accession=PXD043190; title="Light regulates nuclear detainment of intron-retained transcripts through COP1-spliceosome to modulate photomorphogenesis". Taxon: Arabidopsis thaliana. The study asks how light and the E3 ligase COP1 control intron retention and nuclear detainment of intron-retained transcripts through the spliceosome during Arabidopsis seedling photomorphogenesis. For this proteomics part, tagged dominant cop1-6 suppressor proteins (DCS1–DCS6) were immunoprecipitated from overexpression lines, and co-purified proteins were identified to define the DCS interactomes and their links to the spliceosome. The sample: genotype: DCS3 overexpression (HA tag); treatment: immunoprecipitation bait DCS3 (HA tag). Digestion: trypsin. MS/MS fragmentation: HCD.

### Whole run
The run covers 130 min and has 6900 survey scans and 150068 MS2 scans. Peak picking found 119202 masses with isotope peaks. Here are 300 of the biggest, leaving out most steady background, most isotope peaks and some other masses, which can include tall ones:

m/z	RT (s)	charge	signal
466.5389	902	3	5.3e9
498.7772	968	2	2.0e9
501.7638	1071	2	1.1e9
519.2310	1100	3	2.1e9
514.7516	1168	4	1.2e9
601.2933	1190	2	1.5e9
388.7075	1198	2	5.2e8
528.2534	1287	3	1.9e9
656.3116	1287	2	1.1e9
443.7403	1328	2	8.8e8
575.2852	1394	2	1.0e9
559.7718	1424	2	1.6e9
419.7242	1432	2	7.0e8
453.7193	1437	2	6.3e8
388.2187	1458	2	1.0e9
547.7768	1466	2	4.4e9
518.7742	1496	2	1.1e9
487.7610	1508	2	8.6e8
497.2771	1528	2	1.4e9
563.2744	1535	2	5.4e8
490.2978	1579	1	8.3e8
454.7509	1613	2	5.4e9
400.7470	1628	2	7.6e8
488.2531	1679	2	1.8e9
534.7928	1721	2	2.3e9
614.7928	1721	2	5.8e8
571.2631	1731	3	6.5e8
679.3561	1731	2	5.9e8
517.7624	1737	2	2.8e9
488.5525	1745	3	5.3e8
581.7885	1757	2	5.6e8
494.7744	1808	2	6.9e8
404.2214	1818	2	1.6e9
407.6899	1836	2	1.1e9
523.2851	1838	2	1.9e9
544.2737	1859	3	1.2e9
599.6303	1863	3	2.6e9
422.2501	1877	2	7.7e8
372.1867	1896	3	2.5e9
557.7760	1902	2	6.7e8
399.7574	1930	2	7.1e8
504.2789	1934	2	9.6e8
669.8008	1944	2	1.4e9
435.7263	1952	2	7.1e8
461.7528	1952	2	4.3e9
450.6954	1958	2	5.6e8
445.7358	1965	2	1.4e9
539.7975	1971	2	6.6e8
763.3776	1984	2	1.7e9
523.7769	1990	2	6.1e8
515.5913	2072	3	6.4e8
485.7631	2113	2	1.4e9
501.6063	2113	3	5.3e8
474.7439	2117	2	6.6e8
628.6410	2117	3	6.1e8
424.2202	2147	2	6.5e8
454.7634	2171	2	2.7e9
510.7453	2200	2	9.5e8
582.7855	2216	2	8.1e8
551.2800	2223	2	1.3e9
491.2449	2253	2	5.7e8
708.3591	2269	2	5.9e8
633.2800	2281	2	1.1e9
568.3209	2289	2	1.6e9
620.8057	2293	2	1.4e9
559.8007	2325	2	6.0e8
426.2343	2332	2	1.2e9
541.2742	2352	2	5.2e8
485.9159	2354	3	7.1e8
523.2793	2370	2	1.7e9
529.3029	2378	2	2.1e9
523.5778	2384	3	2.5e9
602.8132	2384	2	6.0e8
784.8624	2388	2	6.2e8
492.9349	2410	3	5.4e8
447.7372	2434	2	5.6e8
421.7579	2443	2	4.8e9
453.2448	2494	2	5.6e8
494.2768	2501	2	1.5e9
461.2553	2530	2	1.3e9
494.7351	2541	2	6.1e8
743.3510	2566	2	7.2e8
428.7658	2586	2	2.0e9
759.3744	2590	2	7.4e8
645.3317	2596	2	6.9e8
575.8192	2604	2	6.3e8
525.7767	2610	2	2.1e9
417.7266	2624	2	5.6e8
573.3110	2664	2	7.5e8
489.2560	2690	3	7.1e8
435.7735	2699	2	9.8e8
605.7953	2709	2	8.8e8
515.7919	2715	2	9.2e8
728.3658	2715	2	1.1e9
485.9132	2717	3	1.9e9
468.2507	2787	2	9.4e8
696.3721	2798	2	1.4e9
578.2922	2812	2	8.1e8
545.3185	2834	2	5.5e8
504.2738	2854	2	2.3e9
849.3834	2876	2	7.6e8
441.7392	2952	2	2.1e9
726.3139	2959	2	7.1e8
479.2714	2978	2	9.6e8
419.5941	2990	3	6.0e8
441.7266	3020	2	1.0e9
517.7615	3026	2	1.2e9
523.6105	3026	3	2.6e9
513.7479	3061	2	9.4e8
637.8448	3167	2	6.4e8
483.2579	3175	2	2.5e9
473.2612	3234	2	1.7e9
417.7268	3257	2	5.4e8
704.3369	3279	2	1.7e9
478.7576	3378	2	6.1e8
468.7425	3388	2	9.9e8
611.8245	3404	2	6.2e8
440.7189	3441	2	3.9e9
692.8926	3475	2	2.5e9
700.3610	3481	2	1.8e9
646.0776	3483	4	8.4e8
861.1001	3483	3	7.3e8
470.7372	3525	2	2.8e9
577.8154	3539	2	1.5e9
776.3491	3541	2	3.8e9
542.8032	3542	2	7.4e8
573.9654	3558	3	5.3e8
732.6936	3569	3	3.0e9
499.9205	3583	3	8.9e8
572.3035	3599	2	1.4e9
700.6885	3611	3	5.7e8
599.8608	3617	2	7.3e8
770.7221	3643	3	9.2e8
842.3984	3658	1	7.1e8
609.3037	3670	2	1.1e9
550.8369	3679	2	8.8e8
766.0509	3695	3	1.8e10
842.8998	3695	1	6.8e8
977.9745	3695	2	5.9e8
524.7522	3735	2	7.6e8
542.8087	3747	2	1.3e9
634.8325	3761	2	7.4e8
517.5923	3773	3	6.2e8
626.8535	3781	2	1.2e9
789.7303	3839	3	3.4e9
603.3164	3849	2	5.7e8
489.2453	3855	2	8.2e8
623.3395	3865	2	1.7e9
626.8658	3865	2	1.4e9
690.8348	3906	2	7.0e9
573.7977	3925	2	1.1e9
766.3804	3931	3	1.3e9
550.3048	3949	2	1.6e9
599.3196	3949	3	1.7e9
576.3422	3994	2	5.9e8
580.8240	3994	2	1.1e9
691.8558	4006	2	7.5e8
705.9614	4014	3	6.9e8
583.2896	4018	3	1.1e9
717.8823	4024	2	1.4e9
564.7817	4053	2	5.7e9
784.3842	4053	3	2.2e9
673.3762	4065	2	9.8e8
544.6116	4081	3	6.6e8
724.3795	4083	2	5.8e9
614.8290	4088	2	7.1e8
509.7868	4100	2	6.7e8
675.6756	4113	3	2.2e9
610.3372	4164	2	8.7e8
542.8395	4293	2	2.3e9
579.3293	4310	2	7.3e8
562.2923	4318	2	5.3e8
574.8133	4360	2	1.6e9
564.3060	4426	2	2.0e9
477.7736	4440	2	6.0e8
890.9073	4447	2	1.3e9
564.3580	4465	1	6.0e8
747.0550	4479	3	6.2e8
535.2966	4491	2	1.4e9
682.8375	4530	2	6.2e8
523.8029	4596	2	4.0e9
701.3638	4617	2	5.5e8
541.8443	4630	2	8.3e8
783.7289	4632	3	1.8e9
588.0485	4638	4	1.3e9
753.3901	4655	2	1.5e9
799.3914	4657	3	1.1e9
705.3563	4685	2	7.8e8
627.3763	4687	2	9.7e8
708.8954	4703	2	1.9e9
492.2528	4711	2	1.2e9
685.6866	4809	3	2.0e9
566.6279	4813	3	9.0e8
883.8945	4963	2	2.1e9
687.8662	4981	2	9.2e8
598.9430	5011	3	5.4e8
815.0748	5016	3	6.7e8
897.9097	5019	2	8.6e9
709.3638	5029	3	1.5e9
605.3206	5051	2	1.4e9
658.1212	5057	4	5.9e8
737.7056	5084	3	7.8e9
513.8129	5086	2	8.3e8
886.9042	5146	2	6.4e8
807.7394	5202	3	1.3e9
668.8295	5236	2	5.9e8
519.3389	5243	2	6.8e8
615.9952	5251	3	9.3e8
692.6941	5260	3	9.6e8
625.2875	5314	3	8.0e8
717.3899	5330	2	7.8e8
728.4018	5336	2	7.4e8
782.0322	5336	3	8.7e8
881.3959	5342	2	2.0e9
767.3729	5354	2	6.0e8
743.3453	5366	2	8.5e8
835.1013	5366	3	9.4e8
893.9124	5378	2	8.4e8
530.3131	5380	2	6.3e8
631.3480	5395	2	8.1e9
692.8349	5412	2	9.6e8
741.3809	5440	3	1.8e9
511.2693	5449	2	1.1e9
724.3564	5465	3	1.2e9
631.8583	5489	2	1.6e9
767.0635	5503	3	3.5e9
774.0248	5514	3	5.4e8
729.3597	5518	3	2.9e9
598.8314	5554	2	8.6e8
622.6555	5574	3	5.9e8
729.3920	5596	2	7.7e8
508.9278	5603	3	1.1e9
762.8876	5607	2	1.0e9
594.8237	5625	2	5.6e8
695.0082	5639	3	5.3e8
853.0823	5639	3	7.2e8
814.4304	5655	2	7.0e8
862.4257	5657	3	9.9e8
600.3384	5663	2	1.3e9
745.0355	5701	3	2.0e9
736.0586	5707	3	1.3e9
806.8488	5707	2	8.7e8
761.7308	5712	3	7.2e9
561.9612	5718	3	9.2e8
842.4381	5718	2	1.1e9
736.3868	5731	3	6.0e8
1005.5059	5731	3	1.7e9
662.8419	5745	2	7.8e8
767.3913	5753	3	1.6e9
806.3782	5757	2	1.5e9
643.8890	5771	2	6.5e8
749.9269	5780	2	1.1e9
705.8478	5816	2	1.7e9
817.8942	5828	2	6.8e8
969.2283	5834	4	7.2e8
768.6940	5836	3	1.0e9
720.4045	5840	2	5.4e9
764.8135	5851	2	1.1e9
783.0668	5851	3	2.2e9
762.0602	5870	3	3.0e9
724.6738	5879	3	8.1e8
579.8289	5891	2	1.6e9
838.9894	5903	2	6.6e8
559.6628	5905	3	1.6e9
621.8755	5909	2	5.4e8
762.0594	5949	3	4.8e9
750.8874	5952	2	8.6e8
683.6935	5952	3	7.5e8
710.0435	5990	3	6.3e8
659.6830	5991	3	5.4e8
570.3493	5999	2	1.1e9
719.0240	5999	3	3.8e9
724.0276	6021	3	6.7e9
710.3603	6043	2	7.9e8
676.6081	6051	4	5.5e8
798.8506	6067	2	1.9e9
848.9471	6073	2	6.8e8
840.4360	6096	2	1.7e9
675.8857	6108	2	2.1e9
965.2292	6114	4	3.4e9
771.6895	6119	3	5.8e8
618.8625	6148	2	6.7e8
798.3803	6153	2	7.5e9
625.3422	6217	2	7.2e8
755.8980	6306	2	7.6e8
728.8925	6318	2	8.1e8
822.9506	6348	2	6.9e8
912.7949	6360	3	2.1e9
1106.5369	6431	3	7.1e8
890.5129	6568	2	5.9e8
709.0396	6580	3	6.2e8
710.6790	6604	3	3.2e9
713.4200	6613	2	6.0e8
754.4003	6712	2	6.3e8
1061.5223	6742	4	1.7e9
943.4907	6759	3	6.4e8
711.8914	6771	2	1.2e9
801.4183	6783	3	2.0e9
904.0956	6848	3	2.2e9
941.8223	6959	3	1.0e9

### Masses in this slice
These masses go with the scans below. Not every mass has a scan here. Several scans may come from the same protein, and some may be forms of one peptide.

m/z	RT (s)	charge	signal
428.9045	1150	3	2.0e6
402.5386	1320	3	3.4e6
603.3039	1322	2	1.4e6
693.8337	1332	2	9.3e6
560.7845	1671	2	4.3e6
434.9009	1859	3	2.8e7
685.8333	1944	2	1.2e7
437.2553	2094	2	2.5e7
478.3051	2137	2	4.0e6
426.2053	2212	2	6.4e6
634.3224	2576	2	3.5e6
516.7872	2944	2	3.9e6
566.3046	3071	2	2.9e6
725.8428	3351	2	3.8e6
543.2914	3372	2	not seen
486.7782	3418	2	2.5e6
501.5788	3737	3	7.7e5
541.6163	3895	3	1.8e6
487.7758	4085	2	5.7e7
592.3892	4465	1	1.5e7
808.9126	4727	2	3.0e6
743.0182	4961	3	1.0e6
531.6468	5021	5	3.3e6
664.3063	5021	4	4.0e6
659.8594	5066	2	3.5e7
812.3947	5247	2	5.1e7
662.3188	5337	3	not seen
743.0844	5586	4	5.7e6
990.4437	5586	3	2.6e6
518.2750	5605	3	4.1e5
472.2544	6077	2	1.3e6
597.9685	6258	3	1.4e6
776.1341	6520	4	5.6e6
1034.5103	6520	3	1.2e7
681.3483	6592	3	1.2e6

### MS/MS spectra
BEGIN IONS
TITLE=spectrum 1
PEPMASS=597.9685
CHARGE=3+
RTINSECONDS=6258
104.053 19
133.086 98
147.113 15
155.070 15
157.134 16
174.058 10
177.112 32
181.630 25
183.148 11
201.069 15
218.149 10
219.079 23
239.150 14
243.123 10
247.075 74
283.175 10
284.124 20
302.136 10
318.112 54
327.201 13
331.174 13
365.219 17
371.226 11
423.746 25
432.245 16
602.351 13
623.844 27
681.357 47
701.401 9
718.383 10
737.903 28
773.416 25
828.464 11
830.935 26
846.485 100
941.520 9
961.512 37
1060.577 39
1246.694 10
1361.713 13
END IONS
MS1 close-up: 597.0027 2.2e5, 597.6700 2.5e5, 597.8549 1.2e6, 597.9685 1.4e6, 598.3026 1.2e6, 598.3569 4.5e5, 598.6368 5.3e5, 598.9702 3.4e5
What it could be:
1. MDAIDSVVDPLRDFAK | 99%
Protein: Protein transport protein Sec61 subunit gamma-1 (SEC61G1, P0DI74)
Assignments:
M immonium	104.053
y1	147.113
y2	218.149
a2	219.079
b2	247.075
int(DSV-H2O)	284.124
int(DSV)	302.136
b3	318.112
y3	365.219
y7++	423.746
y11++	623.844
y12++	681.357
y13++	737.903
y14++	773.416
y7-H2O	828.464
y15++	830.935
y7	846.485
y8	961.512
y9	1060.577
y11	1246.694
y12	1361.713

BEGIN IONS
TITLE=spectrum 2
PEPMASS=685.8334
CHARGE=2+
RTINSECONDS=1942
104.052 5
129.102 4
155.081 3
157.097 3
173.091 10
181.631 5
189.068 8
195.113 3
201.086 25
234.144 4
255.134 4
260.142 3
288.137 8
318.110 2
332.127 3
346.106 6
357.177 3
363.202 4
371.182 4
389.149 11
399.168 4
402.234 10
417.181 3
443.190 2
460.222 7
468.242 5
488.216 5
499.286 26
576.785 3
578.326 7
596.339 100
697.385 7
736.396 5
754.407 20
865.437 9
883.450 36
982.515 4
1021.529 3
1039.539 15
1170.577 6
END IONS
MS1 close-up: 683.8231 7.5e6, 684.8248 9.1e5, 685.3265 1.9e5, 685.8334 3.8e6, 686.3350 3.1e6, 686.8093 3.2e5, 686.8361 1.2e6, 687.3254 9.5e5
What it could be:
1. AEMGVEGTPPPASK | 99%
Protein: Heat shock factor-binding protein (HSBP, Q8GW48)
Assignments:
M immonium	104.052
y1-H2O	129.102
int(GV)	157.097
a2	173.091
int(MG)	189.068
int(PP)	195.113
b2	201.086
y2	234.144
int(MGV)	288.137
int(EMG)	318.110
b3	332.127
int(PPPA)	363.202
b4	389.149
y4	402.234
int(EMGV)	417.181
a5	460.222
b5	488.216
y5	499.286
y12-H2O++	576.785
y6-H2O	578.326
y6	596.339
y7	697.385
y8-H2O	736.396
y8	754.407
y9-H2O	865.437
y9	883.450
y10	982.515
y11-H2O	1021.529
y11	1039.539
y12	1170.577

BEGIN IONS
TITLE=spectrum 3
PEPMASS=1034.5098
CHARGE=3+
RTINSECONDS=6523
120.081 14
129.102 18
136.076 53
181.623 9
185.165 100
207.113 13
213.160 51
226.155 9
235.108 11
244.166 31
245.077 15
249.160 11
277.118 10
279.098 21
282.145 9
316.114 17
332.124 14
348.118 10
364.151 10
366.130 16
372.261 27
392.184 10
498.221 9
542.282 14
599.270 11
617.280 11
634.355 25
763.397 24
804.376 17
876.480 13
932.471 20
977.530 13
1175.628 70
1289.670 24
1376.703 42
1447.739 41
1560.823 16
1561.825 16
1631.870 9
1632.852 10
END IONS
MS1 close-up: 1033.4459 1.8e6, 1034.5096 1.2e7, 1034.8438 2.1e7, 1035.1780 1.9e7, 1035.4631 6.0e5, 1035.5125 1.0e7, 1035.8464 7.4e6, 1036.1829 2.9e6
What it could be:
1. VLYDSFEATSLDEALASNPTTLEFDKPK | 90%
Protein: Protein YCF54, chloroplastic (YCF54, Q9LVM3)
Assignments:
F immonium	120.081
y1-H2O	129.102
Y immonium	136.076
a2	185.165
int(SF-CO)	207.113
b2	213.160
y2-H2O	226.155
int(SF)	235.108
y2	244.166
int(DE)	245.077
int(FE)	277.118
int(YD)	279.098
int(DEA)	316.114
int(YDS-H2O)	348.118
int(SFE)	364.151
int(YDS)	366.130
y3	372.261
int(LYD)	392.184
int(PTTLE)	542.282
y5	634.355
y6	763.397
y7	876.480
y8	977.530
y10	1175.628
y11	1289.670
y12	1376.703
y13	1447.739
y14	1560.823
y14 isotope	1561.825
y15	1631.870

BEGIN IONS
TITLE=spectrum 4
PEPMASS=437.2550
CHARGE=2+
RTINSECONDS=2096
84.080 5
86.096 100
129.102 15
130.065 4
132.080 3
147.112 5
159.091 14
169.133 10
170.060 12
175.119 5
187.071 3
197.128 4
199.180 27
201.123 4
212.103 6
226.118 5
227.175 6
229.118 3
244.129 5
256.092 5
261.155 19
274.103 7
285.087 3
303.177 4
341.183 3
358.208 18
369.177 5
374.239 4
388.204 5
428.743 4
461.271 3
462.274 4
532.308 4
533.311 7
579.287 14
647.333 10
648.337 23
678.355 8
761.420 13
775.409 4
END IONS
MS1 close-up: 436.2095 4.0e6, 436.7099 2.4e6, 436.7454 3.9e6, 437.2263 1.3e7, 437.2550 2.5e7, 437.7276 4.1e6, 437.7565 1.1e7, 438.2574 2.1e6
What it could be:
1. ILDASLNK | 99%
Protein: Annexin D4 (ANN4, Q9ZVJ6)
Assignments:
K-NH3 immonium	84.080
L/I immonium	86.096
y1-H2O	129.102
y1	147.112
int(DA)	187.071
a2	199.180
int(SL)	201.123
b2	227.175
int(LD)	229.118
y2-NH3	244.129
int(DAS-H2O)	256.092
y2	261.155
int(DAS)	274.103
y3	374.239
parent-NH3++	428.743
y4	461.271
y5	532.308
y6	647.333

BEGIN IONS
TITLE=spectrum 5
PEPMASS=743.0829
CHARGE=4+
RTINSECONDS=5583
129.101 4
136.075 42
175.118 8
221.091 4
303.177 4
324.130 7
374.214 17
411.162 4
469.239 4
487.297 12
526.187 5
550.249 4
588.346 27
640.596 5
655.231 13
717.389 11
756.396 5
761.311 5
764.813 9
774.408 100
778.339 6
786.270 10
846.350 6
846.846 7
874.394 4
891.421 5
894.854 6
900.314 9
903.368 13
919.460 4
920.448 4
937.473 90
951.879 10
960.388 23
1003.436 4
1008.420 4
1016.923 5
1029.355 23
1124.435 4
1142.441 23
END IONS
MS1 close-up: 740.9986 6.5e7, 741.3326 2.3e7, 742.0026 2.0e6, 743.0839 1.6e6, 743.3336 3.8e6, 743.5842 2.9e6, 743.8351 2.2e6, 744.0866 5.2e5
What it could be:
1. ADHSDEMNEIKEEYNNLYGETLAQR | 99%
Protein: Annexin D4 (ANN4, Q9ZVJ6)
Assignments:
Y immonium	136.075
y1	175.118
int(YG)	221.091
y2	303.177
b3	324.130
y3	374.214
b4	411.162
y8++	469.239
y4	487.297
b5	526.187
int(KEEY)	550.249
y5	588.346
b16+++	640.596
b6	655.231
y6	717.389
y7-H2O	756.396
b13++	764.813
y7	774.408
b7	786.270
b14++	846.350
b14++ isotope	846.846
b15-NH3++	894.854
b8	900.314
b15++	903.368
y8-H2O	919.460
y8-NH3	920.448
y8	937.473
b16-NH3++	951.879
b16++	960.388
b17-NH3++	1008.420
b17++	1016.923
b9	1029.355
b10-H2O	1124.435
b10	1142.441

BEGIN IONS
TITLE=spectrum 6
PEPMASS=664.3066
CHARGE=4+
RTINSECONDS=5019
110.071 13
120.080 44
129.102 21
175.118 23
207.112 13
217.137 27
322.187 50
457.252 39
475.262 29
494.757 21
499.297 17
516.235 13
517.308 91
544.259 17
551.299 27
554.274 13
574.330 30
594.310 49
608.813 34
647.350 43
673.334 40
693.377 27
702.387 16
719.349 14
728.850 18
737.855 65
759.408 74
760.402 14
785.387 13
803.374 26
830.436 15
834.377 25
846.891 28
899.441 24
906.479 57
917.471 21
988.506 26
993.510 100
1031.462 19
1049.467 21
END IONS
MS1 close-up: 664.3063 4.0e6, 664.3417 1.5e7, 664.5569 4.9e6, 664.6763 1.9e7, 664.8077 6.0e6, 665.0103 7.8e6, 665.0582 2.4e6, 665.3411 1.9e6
What it could be:
1. AYHSLFDQSMEEDIASHVHGPQR | 99%
Protein: Annexin D4 (ANN4, Q9ZVJ6)
Assignments:
H immonium	110.071
F immonium	120.080
y1	175.118
a2	207.112
y4	457.252
y9++	494.757
b9-H2O++	516.235
y10++	551.299
b5-H2O	554.274
y5	594.310
y11++	608.813
y12++	673.334
y6	693.377
b6	719.349
y13-H2O++	728.850
y13++	737.855
y14++	803.374
y7	830.436
b7	834.377
y15++	846.891
y8	917.471
y9	988.506
b9-H2O	1031.462
b9	1049.467

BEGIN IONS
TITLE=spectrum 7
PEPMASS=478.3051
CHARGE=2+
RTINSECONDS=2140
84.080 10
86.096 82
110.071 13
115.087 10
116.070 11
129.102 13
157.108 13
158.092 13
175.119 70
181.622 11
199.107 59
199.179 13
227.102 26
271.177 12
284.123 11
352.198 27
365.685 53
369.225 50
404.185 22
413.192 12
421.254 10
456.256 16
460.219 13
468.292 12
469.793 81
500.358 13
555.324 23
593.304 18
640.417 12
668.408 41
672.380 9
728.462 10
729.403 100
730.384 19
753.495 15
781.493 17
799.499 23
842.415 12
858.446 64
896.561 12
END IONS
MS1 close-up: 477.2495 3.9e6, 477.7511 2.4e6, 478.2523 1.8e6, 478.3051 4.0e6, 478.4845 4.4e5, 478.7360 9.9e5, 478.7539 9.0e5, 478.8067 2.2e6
What it could be:
1. RAVEVLLR | 99%
Protein: FAD/NAD(P)-binding oxidoreductase family protein (F11F8_15, Q9SF45)
Assignments:
L/I immonium	86.096
y1-H2O	157.108
y1-NH3	158.092
y1	175.119
y2-NH3	271.177
b4	456.256
parent-NH3++	469.793
y4	500.358
b5	555.324
a6	640.417
b6	668.408
y6	728.462
a7	753.495
b7	781.493
y7	799.499

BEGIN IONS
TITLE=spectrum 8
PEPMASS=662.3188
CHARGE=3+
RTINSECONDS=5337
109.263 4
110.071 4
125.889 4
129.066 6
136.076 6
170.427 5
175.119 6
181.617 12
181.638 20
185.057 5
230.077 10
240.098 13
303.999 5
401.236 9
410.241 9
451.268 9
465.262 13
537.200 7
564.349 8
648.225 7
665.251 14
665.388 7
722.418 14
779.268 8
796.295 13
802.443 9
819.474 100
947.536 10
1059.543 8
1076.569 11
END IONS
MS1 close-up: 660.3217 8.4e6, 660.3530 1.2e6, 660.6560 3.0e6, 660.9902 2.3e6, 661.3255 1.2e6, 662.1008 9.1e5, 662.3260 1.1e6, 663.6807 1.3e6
What it could be:
1. NDSGYQMIEQPGTIYLR | 99%
Protein: Protein Ycf2 (ycf2-A, P56786)
Assignments:
Y immonium	136.076
y1	175.119
b2	230.077
y7-H2O++	401.236
y7++	410.241
y3	451.268
y8-H2O++	465.262
b5	537.200
y4	564.349
b6-NH3	648.225
b6	665.251
y5	665.388
y6	722.418
b7-NH3	779.268
b7	796.295
y7-NH3	802.443
y7	819.474
y8	947.536
y9-NH3	1059.543
y9	1076.569

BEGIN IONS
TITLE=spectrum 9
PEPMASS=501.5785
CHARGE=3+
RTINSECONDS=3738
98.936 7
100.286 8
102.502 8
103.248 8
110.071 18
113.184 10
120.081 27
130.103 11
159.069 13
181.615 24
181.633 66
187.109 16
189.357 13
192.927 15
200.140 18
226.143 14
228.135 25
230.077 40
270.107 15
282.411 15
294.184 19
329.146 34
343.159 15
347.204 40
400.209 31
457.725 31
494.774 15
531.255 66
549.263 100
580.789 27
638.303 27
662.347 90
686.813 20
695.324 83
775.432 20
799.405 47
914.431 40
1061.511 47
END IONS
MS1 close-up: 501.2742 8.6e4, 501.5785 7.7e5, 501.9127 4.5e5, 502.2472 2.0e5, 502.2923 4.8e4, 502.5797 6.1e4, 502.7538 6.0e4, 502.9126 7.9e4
What it could be:
1. INDVFDHISDATR | 99%
Protein: Mitogen-activated protein kinase 15 (MPK15, Q9C9U4)
Assignments:
H immonium	110.071
F immonium	120.081
a2	200.140
b2	228.135
int(ND)	230.077
int(NDV)	329.146
b3	343.159
y3	347.204
y7++	400.209
y8++	457.725
y9++	531.255
y5	549.263
y10++	580.789
y11++	638.303
y6	662.347
y12-NH3++	686.813
y12++	695.324
y7	799.405
y8	914.431
y9	1061.511

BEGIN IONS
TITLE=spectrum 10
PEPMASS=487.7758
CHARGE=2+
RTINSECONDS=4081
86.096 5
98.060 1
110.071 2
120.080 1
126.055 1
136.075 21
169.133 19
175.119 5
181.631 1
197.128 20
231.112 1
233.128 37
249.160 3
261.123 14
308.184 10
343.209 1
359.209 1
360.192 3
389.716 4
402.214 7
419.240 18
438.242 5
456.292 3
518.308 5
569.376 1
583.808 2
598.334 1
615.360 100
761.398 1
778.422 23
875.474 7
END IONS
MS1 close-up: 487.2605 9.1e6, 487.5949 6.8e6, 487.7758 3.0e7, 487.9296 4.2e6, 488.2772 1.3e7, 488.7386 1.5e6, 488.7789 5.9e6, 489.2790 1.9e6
What it could be:
1. VPYPVPFR | 99%
Protein: Probable plastid-lipid-associated protein 12, chloroplastic (PAP12, Q8LAP6)
Assignments:
F immonium	120.080
Y immonium	136.075
a2	169.133
y1	175.119
b2	197.128
int(PY-CO)	233.128
int(PY)	261.123
y5++	308.184
b3	360.192
y6++	389.716
y3-NH3	402.214
y3	419.240
y7++	438.242
y4	518.308
y5-NH3	598.334
y5	615.360
y6-NH3	761.398
y6	778.422
y7	875.474

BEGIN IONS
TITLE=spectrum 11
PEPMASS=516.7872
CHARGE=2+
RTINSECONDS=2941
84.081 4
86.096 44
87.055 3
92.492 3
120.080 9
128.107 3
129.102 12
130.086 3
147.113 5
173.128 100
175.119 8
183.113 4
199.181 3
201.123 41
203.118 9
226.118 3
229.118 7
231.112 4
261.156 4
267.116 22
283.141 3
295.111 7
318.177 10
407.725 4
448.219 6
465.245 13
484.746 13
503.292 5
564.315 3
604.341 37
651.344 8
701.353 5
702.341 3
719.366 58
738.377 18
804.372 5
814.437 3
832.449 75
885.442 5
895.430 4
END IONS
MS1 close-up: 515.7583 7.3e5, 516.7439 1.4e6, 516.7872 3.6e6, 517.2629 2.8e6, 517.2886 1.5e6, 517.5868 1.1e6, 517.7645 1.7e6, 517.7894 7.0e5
What it could be:
1. SIIDTNTIR | 99%
Protein: Protein Ycf2 (ycf2-A, P56786)
Assignments:
L/I immonium	86.096
N immonium	87.055
a2	173.128
y1	175.119
b2-H2O	183.113
b2	201.123
int(ID)	229.118
y7-H2O++	407.725
y4	503.292
y5	604.341
y6-H2O	701.353
y6-NH3	702.341
y6	719.366
y7-H2O	814.437
y7	832.449
Probable second peptide in the scan: M(+15.99)FSSVFGNK/2 at m/z 516.74, with y1 147.113, y2 261.156, b2 295.111, y3 318.177, y4 465.245, y5 564.315, y6 651.344, y7 738.377, y8 885.442

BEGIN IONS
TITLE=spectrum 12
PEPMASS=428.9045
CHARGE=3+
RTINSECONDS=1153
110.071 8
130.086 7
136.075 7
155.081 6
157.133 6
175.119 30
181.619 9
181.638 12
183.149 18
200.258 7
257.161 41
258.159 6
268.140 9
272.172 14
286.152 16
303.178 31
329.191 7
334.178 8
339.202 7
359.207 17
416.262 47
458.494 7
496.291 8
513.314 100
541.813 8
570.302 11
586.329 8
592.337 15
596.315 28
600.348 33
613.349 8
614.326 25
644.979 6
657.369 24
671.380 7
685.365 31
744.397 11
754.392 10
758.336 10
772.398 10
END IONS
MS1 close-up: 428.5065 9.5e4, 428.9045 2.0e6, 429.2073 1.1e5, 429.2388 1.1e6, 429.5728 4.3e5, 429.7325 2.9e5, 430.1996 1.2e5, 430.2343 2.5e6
What it could be:
1. TTRPGTASPIQR | 99%
Protein: Probable plastid-lipid-associated protein 12, chloroplastic (PAP12, Q8LAP6)
Assignments:
int(PG)	155.081
y1	175.119
y4++	257.161
int(TR)	258.159
y2-NH3	286.152
y2	303.178
b7-H2O++	334.178
int(PIQ)	339.202
b3	359.207
y3	416.262
y4-NH3	496.291
y4	513.314
y10++	541.813
a6	586.329
y11++	592.337
b6-H2O	596.315
y5	600.348
b6	614.326
a7	657.369
y6	671.380
b7	685.365
a8	744.397
b8-H2O	754.392
b8	772.398

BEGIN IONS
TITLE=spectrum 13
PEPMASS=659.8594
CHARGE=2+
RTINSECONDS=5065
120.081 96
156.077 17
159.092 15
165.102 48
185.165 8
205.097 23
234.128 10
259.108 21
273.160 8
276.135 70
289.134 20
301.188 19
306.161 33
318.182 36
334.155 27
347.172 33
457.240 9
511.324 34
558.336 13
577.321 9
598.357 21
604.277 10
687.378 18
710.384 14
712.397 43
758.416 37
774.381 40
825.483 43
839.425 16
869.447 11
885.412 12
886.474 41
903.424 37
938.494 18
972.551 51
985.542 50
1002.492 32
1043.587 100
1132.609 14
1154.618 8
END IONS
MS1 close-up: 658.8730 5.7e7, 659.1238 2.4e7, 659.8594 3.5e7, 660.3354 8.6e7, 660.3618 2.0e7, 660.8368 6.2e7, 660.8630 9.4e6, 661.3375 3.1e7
What it could be:
1. FQAFLNSPIGPK | 99%
Protein: Mitochondrial pyruvate carrier 1 (MPC1, Q949R9)
Assignments:
F immonium	120.081
b2-NH3	259.108
b2	276.135
y3	301.188
b3	347.172
y5	511.324
y11-H2O++	577.321
y6	598.357
y7	712.397
y8	825.483
y9	972.551
y10	1043.587
Probable second peptide in the scan: WFVQAELVNGR/2 at m/z 659.85, with b2 334.155, y5 558.336, y6 687.378, y7 758.416, y8 886.474, y9 985.542, y10 1132.609

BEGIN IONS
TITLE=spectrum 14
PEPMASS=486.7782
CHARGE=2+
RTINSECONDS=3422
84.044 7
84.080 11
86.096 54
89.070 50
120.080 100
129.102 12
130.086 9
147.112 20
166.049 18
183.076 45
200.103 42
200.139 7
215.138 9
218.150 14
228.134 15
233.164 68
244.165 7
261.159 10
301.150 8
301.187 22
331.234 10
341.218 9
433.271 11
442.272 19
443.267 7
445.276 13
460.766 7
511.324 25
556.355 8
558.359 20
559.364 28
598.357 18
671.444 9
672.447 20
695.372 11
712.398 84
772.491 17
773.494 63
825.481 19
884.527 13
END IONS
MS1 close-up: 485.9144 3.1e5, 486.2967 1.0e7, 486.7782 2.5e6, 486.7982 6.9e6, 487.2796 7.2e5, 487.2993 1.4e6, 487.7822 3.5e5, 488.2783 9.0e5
Relative to scan 13, the neutral mass is about 346.16 Da lighter. Shared peaks include that scan's y3, y5, y6, y7 and y8.
What it could be:
1. FLNSPIGPK | 99%
Protein: Mitochondrial pyruvate carrier 1 (MPC1, Q949R9)
Assignments:
K-NH3 immonium	84.080
L/I immonium	86.096
F immonium	120.080
y1-H2O	129.102
y1-NH3	130.086
y1	147.112
int(LN-CO)	200.139
int(LN)	228.134
a2	233.164
y2	244.165
b2	261.159
y3	301.187
y5	511.324
y6	598.357
y7-NH3	695.372
y7	712.398
y8	825.481

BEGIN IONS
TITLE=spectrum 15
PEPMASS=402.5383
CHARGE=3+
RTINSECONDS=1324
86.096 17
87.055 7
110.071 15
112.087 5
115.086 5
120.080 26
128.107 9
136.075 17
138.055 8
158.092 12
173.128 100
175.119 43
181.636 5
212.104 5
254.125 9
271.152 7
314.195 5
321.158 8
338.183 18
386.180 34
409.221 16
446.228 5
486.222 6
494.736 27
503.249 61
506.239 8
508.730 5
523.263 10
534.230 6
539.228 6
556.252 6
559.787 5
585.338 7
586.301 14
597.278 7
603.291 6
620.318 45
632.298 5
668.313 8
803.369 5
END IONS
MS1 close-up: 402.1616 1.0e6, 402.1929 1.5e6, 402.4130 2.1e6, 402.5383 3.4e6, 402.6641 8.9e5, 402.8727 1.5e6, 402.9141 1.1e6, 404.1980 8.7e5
What it could be:
1. SINRDPNAYR | 99%
Protein: Protein Ycf2 (ycf2-A, P56786)
Assignments:
L/I immonium	86.096
N immonium	87.055
R-NH3 immonium	112.087
Y immonium	136.075
y1-NH3	158.092
a2	173.128
y1	175.119
int(PN)	212.104
int(NR)	271.152
y2-NH3	321.158
y2	338.183
int(NRD)	386.180
y3	409.221
y7++	446.228
y8-NH3++	494.736
y8++	503.249
y4-NH3	506.239
y4	523.263
y9++	559.787
b5	586.301
y5-NH3	603.291
y5	620.318

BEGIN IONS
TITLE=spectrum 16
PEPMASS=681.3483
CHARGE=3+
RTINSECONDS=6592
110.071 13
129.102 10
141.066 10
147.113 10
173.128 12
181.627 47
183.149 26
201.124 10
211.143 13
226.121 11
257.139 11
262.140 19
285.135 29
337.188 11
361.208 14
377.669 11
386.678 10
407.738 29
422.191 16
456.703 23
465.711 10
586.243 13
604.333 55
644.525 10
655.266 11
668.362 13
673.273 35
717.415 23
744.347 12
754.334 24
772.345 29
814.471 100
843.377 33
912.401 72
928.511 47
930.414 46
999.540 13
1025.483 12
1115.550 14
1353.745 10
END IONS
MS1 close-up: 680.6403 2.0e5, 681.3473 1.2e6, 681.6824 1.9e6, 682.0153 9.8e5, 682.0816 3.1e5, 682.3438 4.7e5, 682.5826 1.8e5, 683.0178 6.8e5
What it could be:
1. HFWDSVASLANPIGSVVDK | 99%
Protein: FAD/NAD(P)-binding oxidoreductase family protein (F11F8_15, Q9SF45)
Assignments:
H immonium	110.071
y1-H2O	129.102
y1	147.113
int(SL-CO)	173.128
int(PI-CO)	183.149
int(SL)	201.124
int(PI)	211.143
a2	257.139
y2	262.140
b2	285.135
y3	361.208
b6-H2O++	377.669
b6++	386.678
y8++	407.738
b7++	422.191
b8-H2O++	456.703
b8++	465.711
b4	586.243
y6	604.333
b5-H2O	655.266
b5	673.273
y7	717.415
a6	744.347
b6-H2O	754.334
b6	772.345
y8	814.471
b7	843.377
b8-H2O	912.401
y9	928.511
b8	930.414
y10	999.540
b9-H2O	1025.483

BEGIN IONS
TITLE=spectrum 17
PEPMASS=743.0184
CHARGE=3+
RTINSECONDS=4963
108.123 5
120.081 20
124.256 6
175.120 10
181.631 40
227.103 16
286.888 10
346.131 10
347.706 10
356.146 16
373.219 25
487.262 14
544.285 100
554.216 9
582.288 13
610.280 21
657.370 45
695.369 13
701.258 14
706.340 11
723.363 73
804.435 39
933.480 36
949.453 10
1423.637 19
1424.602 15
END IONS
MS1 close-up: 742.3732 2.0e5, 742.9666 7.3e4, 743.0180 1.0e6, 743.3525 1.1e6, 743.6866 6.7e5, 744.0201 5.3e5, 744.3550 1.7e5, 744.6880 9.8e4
What it could be:
1. MNNHLLPEESEEFLGNPTR | 99%
Protein: Protein Ycf2 (ycf2-A, P56786)
Assignments:
F immonium	120.081
y1	175.120
int(PE)	227.103
int(PEE)	356.146
y3	373.219
y4	487.262
y5	544.285
b5	610.280
y6	657.370
a6	695.369
b6-NH3	706.340
b6	723.363
y7	804.435
y8	933.480
b8	949.453
b12	1423.637

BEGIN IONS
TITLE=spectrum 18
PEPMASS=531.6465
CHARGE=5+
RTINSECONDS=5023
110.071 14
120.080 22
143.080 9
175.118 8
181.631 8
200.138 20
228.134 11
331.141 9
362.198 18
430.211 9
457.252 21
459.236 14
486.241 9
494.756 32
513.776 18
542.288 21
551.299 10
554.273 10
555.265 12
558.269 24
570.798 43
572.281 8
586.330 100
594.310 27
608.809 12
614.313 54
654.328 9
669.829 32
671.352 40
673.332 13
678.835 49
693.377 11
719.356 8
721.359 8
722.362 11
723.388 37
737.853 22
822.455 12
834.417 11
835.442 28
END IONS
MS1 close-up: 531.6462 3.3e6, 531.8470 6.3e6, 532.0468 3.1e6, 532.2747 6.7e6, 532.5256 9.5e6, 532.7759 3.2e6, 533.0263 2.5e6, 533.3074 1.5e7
The same neutral mass as scan 6, at another charge and at about the same time. The peaks in common include scan 6's y4, y5, y6, y9++, y10++, y11++, y12++ and y13++.
What it could be:
1. AYHSLFDQSMEEDIASHVHGPQR | 99%
Protein: Annexin D4 (ANN4, Q9ZVJ6)
Assignments:
H immonium	110.071
F immonium	120.080
y1	175.118
y4	457.252
y8++	459.236
y9-NH3++	486.241
y9++	494.756
y10-H2O++	542.288
y10++	551.299
b5-H2O	554.273
b5	572.281
y5	594.310
y11++	608.809
y12++	673.332
y6	693.377
b6	719.356
y13++	737.853

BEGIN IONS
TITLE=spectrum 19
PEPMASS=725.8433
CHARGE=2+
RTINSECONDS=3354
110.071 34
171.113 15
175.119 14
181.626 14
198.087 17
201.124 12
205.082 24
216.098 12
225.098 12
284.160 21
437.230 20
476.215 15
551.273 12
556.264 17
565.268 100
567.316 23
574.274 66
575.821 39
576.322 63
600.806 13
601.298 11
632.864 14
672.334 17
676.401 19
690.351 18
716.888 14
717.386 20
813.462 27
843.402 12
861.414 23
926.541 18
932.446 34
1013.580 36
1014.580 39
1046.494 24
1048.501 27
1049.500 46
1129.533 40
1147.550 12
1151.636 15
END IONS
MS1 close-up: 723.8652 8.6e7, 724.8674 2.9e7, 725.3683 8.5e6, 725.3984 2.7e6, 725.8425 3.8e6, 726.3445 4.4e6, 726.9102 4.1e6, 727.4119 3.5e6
What it could be:
1. TPYNTLGGGANTVAD | 99%
Protein: Aquaporin PIP2-7 (PIP2-7, P93004)
Assignments:
a2	171.113
y2	205.082
b4	476.215
b6-H2O	672.334
b6	690.351
b9-H2O	843.402
b9	861.414
b10	932.446
b11	1046.494
b12-H2O	1129.533
b12	1147.550

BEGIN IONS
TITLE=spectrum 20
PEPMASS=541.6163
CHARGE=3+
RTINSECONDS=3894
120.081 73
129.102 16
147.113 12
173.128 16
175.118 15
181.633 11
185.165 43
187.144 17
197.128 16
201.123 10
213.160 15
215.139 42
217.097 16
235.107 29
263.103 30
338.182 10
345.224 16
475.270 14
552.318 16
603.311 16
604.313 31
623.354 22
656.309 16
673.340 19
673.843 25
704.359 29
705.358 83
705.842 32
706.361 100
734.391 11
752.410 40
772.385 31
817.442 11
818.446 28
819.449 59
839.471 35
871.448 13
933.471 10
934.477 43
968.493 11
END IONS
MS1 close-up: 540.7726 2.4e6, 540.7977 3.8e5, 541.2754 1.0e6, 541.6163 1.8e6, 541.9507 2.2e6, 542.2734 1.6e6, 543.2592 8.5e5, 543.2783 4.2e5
What it could be:
1. KGVDSVEGVEATLYR | 90%
Protein: Probable NAD(P)H dehydrogenase (quinone) FQR1-like 2 (At4g36750, O23207)
Assignments:
y1	175.118
y2	338.182
y4	552.318
y11-H2O++	603.311
y5	623.354
y6-H2O	734.391
b8	772.385
b9	871.448

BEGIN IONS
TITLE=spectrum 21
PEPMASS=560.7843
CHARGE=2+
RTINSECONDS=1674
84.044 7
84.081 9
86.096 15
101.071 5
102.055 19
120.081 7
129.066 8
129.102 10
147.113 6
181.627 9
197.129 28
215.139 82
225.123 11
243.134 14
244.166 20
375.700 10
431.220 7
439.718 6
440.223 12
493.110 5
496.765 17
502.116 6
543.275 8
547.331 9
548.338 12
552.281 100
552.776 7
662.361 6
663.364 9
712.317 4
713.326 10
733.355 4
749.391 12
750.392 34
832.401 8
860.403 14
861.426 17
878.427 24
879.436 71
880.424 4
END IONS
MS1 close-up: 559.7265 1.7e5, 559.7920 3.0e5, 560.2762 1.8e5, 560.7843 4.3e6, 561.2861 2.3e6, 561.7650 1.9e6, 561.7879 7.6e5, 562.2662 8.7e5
What it could be:
1. EIESDRFPK | 99%
Protein: Protein Ycf2 (ycf2-A, P56786)
Assignments:
E-H2O immonium	84.044
K-NH3 immonium	84.081
L/I immonium	86.096
a1	102.055
F immonium	120.081
y1-H2O	129.102
y1	147.113
a2	215.139
b2-H2O	225.123
b2	243.134
y2	244.166
y7++	439.718
y4	547.331
parent-NH3++	552.281
y5	662.361
b6-H2O	712.317
y6	749.391
y7-NH3	861.426
y7	878.427

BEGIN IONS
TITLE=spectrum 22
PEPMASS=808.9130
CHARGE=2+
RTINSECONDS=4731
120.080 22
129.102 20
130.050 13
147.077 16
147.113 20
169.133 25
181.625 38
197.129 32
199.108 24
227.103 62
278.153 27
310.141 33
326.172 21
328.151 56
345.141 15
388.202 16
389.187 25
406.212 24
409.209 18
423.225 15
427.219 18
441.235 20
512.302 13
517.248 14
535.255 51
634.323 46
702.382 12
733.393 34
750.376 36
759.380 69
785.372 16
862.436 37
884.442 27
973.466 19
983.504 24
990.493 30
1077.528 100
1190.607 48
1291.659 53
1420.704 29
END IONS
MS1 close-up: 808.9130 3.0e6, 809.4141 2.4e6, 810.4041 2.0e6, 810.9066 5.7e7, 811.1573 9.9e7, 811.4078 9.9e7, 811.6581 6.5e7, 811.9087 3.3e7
What it could be:
1. VPETLSQEVVEQMK | 99%
Protein: Probable NAD(P)H dehydrogenase (quinone) FQR1-like 2 (At4g36750, O23207)
Assignments:
y1-H2O	129.102
y1	147.113
a2	169.133
b2	197.129
int(PE-CO)	199.108
int(PE)	227.103
y2	278.153
int(PET-H2O)	310.141
b3	326.172
int(PET)	328.151
int(SQE)	345.141
y3-H2O	388.202
y3-NH3	389.187
y3	406.212
b4-H2O	409.209
b4	427.219
int(PETL)	441.235
y4-H2O	517.248
y4	535.255
y5	634.323
y6	733.393
y13-H2O++	750.376
y13++	759.380
y7	862.436
b8	884.442
y8-NH3	973.466
b9	983.504
y8	990.493
y9	1077.528
y10	1190.607
y11	1291.659
y12	1420.704

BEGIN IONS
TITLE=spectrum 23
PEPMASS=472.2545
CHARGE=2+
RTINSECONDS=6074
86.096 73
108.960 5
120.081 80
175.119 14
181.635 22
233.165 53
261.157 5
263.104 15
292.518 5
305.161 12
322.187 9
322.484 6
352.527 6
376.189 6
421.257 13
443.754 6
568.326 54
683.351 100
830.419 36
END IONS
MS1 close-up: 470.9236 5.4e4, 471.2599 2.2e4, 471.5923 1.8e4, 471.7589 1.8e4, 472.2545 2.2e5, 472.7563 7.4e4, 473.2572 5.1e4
What it could be:
1. LFDFVFR | 99%
Protein: FAD/NAD(P)-binding oxidoreductase family protein (F11F8_15, Q9SF45)
Assignments:
L/I immonium	86.096
F immonium	120.081
y1	175.119
a2	233.165
b2	261.157
int(FD)	263.104
y2-NH3	305.161
y2	322.187
b3	376.189
y3	421.257
y4	568.326
y5	683.351
y6	830.419

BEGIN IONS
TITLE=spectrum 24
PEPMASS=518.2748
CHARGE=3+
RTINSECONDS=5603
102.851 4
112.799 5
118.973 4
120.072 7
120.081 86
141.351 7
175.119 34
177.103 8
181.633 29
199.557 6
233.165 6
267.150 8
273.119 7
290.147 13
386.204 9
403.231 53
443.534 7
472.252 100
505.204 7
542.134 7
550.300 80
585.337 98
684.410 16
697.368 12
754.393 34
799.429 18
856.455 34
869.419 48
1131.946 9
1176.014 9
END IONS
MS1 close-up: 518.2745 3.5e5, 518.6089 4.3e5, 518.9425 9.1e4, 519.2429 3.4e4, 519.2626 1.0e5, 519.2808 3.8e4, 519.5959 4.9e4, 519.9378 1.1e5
What it could be:
1. VRTDIVDGFFLDR | 99%
Protein: FAD/NAD(P)-binding oxidoreductase family protein (F11F8_15, Q9SF45)
Assignments:
b2-NH3++	120.081
y1	175.119
y2-NH3	273.119
y2	290.147
y3-NH3	386.204
y3	403.231
b4	472.252
y4	550.300
b5	585.337
b6	684.410
y5	697.368
y6	754.393
b7	799.429
b8	856.455
y7	869.419

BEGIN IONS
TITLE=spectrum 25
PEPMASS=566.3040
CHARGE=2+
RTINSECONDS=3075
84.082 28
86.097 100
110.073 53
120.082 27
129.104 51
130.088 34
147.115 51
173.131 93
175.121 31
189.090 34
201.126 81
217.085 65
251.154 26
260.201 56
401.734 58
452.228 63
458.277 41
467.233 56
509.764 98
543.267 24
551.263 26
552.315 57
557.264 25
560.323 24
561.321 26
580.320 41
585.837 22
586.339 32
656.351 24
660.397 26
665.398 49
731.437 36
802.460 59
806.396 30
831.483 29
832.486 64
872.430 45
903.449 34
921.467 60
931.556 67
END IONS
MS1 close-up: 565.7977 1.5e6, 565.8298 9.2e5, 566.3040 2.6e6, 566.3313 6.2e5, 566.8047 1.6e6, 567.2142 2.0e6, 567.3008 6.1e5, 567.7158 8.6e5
What it could be:
1. SEIHIYELK | 99%
Protein: Protein Ycf2 (ycf2-A, P56786)
Assignments:
K-NH3 immonium	84.082
L/I immonium	86.097
H immonium	110.073
y1-H2O	129.104
y1-NH3	130.088
y1	147.115
a2	189.090
b2	217.085
int(IH)	251.154
y2	260.201
y6++	401.734
y7++	458.277
b4	467.233
int(HIYE)	543.267
y4	552.315
b5	580.320
y5	665.398
y6	802.460
b7	872.430

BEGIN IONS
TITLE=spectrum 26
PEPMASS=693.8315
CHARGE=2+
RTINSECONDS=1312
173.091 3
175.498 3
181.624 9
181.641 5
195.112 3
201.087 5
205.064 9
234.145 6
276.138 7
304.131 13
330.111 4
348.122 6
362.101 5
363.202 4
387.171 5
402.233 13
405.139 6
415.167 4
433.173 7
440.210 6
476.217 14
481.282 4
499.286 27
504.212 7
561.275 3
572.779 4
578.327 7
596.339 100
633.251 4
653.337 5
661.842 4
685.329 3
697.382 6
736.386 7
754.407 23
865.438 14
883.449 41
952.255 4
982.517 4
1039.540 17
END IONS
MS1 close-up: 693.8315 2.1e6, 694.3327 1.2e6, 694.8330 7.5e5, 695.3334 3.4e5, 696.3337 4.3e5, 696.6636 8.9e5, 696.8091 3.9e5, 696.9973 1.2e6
Compared with scan 2, this peptide measures about 16.00 Da heavier. Recurring here: that scan's y4, y5, y6, y7, y8, y9, y10 and y11. Shifted by that mass: that scan's b3 to 348.122, b4 to 405.139, b5 to 504.212.
What it could be:
1. AEM(+15.99)GVEGTPPPASK | 99%
Protein: Heat shock factor-binding protein (HSBP, Q8GW48)
Assignments:
a2	173.091
int(PP)	195.112
b2	201.087
int(M(+15.99)G)	205.064
y2	234.145
int(M(+15.99)GV)	304.131
b3-H2O	330.111
b3	348.122
int(PPPA)	363.202
y4	402.233
b4	405.139
int(EM(+15.99)GV)	433.173
b5-CH4SO	440.210
a5	476.217
y5	499.286
b5	504.212
y6-H2O	578.327
y6	596.339
b6	633.251
y7	697.382
y8	754.407
y9-H2O	865.438
y9	883.449
y10	982.517
y11	1039.540

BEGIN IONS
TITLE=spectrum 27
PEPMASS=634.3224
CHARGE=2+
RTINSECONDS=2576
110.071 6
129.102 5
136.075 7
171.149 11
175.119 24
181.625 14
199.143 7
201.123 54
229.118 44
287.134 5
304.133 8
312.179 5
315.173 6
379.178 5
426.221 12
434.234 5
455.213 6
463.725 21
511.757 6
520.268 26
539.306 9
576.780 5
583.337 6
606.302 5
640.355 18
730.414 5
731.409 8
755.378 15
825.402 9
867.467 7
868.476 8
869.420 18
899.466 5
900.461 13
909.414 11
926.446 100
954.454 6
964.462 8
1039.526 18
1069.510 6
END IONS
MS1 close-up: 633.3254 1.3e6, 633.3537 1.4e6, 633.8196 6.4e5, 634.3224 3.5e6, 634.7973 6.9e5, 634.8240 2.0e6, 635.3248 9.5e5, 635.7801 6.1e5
What it could be:
1. DLIGNDTLNHR | 99%
Protein: Protein Ycf2 (ycf2-A, P56786)
Assignments:
H immonium	110.071
y1	175.119
a2	201.123
b2	229.118
y2	312.179
y3	426.221
y8-NH3++	455.213
y8++	463.725
y9-NH3++	511.757
y9++	520.268
y4	539.306
y5	640.355
y6	755.378
b8-NH3	825.402
y7	869.420
y8-NH3	909.414
y8	926.446
y9	1039.526

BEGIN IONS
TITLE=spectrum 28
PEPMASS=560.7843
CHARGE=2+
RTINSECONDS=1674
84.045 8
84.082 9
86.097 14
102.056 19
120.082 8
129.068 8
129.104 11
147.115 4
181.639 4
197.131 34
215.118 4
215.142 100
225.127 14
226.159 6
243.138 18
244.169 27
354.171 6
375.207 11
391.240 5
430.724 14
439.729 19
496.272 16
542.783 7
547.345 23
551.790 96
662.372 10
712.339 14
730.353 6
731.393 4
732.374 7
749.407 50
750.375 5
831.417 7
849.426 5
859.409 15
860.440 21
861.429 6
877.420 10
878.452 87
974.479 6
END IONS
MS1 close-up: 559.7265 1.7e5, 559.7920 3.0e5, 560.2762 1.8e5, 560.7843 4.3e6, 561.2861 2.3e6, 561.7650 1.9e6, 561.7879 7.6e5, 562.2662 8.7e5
Same precursor as scan 21 and at about the same time. Shared peaks include that scan's b2, y1, y2, y5, y6 and y7++.
What it could be:
1. EIESDRFPK | 99%
Protein: Protein Ycf2 (ycf2-A, P56786)
Assignments:
E-H2O immonium	84.045
K-NH3 immonium	84.082
L/I immonium	86.097
a1	102.056
F immonium	120.082
y1-H2O	129.104
y1	147.115
a2	215.142
b2-H2O	225.127
y2-H2O	226.159
b2	243.138
y2	244.169
b3-H2O	354.171
y6++	375.207
y3	391.240
y7-H2O++	430.724
y7++	439.729
y8++	496.272
y4	547.345
parent-H2O++	551.790
y5	662.372
b6-H2O	712.339
b6	730.353
y6-H2O	731.393
y6-NH3	732.374
y6	749.407
a7	849.426
b7-H2O	859.409
y7-H2O	860.440
y7-NH3	861.429
b7	877.420
y7	878.452
b8	974.479

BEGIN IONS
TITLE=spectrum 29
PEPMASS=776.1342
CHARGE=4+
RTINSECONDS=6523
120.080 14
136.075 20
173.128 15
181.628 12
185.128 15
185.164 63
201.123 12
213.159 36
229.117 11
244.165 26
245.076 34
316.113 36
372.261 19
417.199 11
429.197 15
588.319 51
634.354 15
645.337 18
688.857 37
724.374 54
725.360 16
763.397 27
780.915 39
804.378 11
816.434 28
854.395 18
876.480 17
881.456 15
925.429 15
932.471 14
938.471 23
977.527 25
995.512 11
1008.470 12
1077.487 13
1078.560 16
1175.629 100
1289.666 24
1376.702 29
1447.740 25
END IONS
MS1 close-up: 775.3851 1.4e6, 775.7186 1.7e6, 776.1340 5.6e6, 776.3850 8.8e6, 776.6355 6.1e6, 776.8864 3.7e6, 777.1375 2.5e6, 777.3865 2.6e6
The same neutral mass as scan 3, at another charge and at about the same time. The peaks in common include scan 3's y5, y6, y7, y8, y10, y11, y12 and y13.
What it could be:
1. VLYDSFEATSLDEALASNPTTLEFDKPK | 99%
Protein: Protein YCF54, chloroplastic (YCF54, Q9LVM3)
Assignments:
F immonium	120.080
Y immonium	136.075
int(SL-CO)	173.128
int(AL)	185.128
a2	185.164
int(SL)	201.123
b2	213.159
int(LD)	229.117
y2	244.165
int(DE)	245.076
int(DEA)	316.113
y3	372.261
int(TSLD)	417.199
int(LDEA)	429.197
y10++	588.319
y5	634.354
y11++	645.337
y12++	688.857
y13++	724.374
y6	763.397
y14++	780.915
y15++	816.434
b7	854.395
y7	876.480
b8	925.429
y17++	938.471
y8	977.527
b9-H2O	1008.470
y10	1175.629
y11	1289.666
y12	1376.702
y13	1447.740

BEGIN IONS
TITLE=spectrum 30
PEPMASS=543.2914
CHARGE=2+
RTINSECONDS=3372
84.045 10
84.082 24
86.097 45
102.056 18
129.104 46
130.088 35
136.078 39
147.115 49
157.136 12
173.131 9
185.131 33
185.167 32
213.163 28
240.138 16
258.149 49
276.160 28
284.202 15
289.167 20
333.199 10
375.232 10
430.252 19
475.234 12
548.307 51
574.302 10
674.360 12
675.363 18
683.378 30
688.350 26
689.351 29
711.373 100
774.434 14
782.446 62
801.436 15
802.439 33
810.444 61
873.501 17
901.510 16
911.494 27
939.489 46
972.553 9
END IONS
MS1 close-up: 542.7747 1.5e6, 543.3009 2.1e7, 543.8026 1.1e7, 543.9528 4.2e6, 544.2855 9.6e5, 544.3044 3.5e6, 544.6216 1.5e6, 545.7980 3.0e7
What it could be:
1. RFPFYVEK | 98%
Protein: Protein Ycf2 (ycf2-A, P56786)
Assignments:
E-H2O immonium	84.045
K-NH3 immonium	84.082
E immonium	102.056
y1-H2O	129.104
y1-NH3	130.088
Y immonium	136.078
y1	147.115
y2-H2O	258.149
y2	276.160
y3	375.232
b4	548.307
a5	683.378
b5	711.373
a6	782.446
b6	810.444
a7	911.494
b7	939.489
Probable second peptide in the scan: LAVLNVADNR/2 at m/z 542.81, with b2 185.131, b3 284.202, y2 289.167, y4 475.234, y5 574.302, y6 688.350, y7 801.436

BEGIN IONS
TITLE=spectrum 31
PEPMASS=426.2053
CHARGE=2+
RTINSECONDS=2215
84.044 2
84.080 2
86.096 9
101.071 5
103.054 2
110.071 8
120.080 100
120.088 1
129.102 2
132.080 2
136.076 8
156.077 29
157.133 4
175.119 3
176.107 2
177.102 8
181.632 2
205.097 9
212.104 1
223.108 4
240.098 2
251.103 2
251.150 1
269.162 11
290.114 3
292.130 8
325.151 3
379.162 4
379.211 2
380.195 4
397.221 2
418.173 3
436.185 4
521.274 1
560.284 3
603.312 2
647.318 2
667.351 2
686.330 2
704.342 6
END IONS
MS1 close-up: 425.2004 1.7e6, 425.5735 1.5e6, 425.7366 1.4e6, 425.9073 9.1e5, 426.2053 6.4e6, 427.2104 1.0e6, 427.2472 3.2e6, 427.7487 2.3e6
What it could be:
1. FGSYQIH | 99%
Protein: Selenoprotein O (AXX17_At5g12450, A0A178U9F5)
Assignments:
Q-NH3 immonium	84.044
L/I immonium	86.096
Q immonium	101.071
H immonium	110.071
F immonium	120.080
Y immonium	136.076
y1	156.077
a2	177.102
b2	205.097
int(SY-CO)	223.108
int(SY)	251.103
y2-H2O	251.150
y2	269.162
b3	292.130
int(SYQ)	379.162
y3-H2O	379.211
y3-NH3	380.195
y3	397.221
int(GSYQ)	436.185
y4	560.284
y5	647.318
y6-H2O	686.330
y6	704.342

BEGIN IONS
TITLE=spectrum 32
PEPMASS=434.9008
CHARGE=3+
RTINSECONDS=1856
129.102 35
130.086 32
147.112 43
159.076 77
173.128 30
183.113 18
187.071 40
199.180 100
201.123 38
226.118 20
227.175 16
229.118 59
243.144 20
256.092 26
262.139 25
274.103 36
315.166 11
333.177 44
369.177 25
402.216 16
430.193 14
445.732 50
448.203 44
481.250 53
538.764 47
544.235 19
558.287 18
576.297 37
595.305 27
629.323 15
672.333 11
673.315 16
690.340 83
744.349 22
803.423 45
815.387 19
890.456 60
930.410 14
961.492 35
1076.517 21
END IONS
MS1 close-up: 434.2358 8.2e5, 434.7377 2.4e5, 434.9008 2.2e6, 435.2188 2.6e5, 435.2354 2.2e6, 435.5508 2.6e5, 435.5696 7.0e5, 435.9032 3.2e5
Compared with scan 4, this peptide measures about 429.19 Da heavier. The peaks in common include that scan's b2 and y1. Shifted by that mass: scan 4's y2 to 690.340 (y6 here), y3 to 803.423 (y7 here), y4 to 890.456 (y8 here), y5 to 961.492 (y9 here), y6 to 1076.517 (y10 here).
What it could be:
1. ILDASLNKDADK | 99%
Protein: Annexin D4 (ANN4, Q9ZVJ6)
Assignments:
y1-H2O	129.102
y1-NH3	130.086
y1	147.112
int(AS)	159.076
int(SL-CO)	173.128
int(SL-H2O)	183.113
int(DA)	187.071
a2	199.180
int(SL)	201.123
b2	227.175
int(LD)	229.118
int(NK)	243.144
int(DAS-H2O)	256.092
y2	262.139
int(DAS)	274.103
y3-H2O	315.166
y3	333.177
y7++	402.216
y4-H2O	430.193
y8++	445.732
y4	448.203
y9++	481.250
y10++	538.764
y5-H2O	558.287
y5	576.297
y11++	595.305
y6-H2O	672.333
y6-NH3	673.315
y6	690.340
y7	803.423
y8	890.456
y9	961.492
y10	1076.517

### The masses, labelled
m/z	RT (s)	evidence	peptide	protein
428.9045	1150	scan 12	TTRPGTASPIQR	PAP12
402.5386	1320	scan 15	SINRDPNAYR	ycf2-A
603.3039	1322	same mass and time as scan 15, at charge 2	SINRDPNAYR	ycf2-A
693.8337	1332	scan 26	AEM(+15.99)GVEGTPPPASK	HSBP
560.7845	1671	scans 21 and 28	EIESDRFPK	ycf2-A
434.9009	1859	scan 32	ILDASLNKDADK	ANN4
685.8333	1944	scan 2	AEMGVEGTPPPASK	HSBP
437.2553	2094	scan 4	ILDASLNK	ANN4
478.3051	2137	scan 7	RAVEVLLR	FAD/NAD(P)-binding oxidoreductase family protein (Q9SF45)
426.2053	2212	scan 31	FGSYQIH	Selenoprotein O (A0A178U9F5)
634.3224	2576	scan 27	DLIGNDTLNHR	ycf2-A
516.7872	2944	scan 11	SIIDTNTIR	ycf2-A
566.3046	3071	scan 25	SEIHIYELK	ycf2-A
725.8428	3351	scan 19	TPYNTLGGGANTVAD	PIP2-7
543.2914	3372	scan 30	RFPFYVEK	ycf2-A
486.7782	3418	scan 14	FLNSPIGPK	MPC1
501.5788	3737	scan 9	INDVFDHISDATR	MPK15
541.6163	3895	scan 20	KGVDSVEGVEATLYR	At4g36750
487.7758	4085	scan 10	VPYPVPFR	PAP12
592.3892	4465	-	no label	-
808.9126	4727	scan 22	VPETLSQEVVEQMK	At4g36750
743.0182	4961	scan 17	MNNHLLPEESEEFLGNPTR	ycf2-A
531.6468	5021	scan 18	AYHSLFDQSMEEDIASHVHGPQR	ANN4
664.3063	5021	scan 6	AYHSLFDQSMEEDIASHVHGPQR	ANN4
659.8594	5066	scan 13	FQAFLNSPIGPK	MPC1
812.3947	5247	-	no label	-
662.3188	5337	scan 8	NDSGYQMIEQPGTIYLR	ycf2-A
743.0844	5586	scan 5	ADHSDEMNEIKEEYNNLYGETLAQR	ANN4
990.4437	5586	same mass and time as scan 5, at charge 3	ADHSDEMNEIKEEYNNLYGETLAQR	ANN4
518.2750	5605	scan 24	VRTDIVDGFFLDR	FAD/NAD(P)-binding oxidoreductase family protein (Q9SF45)
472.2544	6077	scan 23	LFDFVFR	FAD/NAD(P)-binding oxidoreductase family protein (Q9SF45)
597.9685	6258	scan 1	MDAIDSVVDPLRDFAK	SEC61G1
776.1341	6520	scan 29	VLYDSFEATSLDEALASNPTTLEFDKPK	YCF54
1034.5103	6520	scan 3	VLYDSFEATSLDEALASNPTTLEFDKPK	YCF54
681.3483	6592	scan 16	HFWDSVASLANPIGSVVDK	FAD/NAD(P)-binding oxidoreductase family protein (Q9SF45)

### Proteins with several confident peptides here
- Scans 4, 5, 6, 18 and 32: 4 peptides of Annexin D4 (ANN4, Q9ZVJ6). These scans cover residues 127-149, 249-260 and 274-298 of its 319 residues.
- Scans 7, 16, 23 and 24: 4 peptides of FAD/NAD(P)-binding oxidoreductase family protein (F11F8_15, Q9SF45). These scans cover residues 85-97, 144-162, 226-232 and 464-471 of its 477 residues.
- Scans 8, 11, 15, 17, 21, 25, 27, 28 and 30: 8 peptides of Protein Ycf2 (ycf2-A, P56786). These scans cover residues 446-454, 473-491, 760-770, 804-813, 912-920, 1049-1056, 1562-1578 and 1876-1884 of its 2294 residues.
- Scans 10 and 12: 2 peptides of Probable plastid-lipid-associated protein 12, chloroplastic (PAP12, Q8LAP6). These scans cover residues 131-142 and 211-218 of its 409 residues.
- Scans 13 and 14: 2 peptides of Mitochondrial pyruvate carrier 1 (MPC1, Q949R9). These scans cover residues 6-17 of its 110 residues.
- Scans 20 and 22: 2 peptides of Probable NAD(P)H dehydrogenase (quinone) FQR1-like 2 (At4g36750, O23207). These scans cover residues 95-123 of its 273 residues.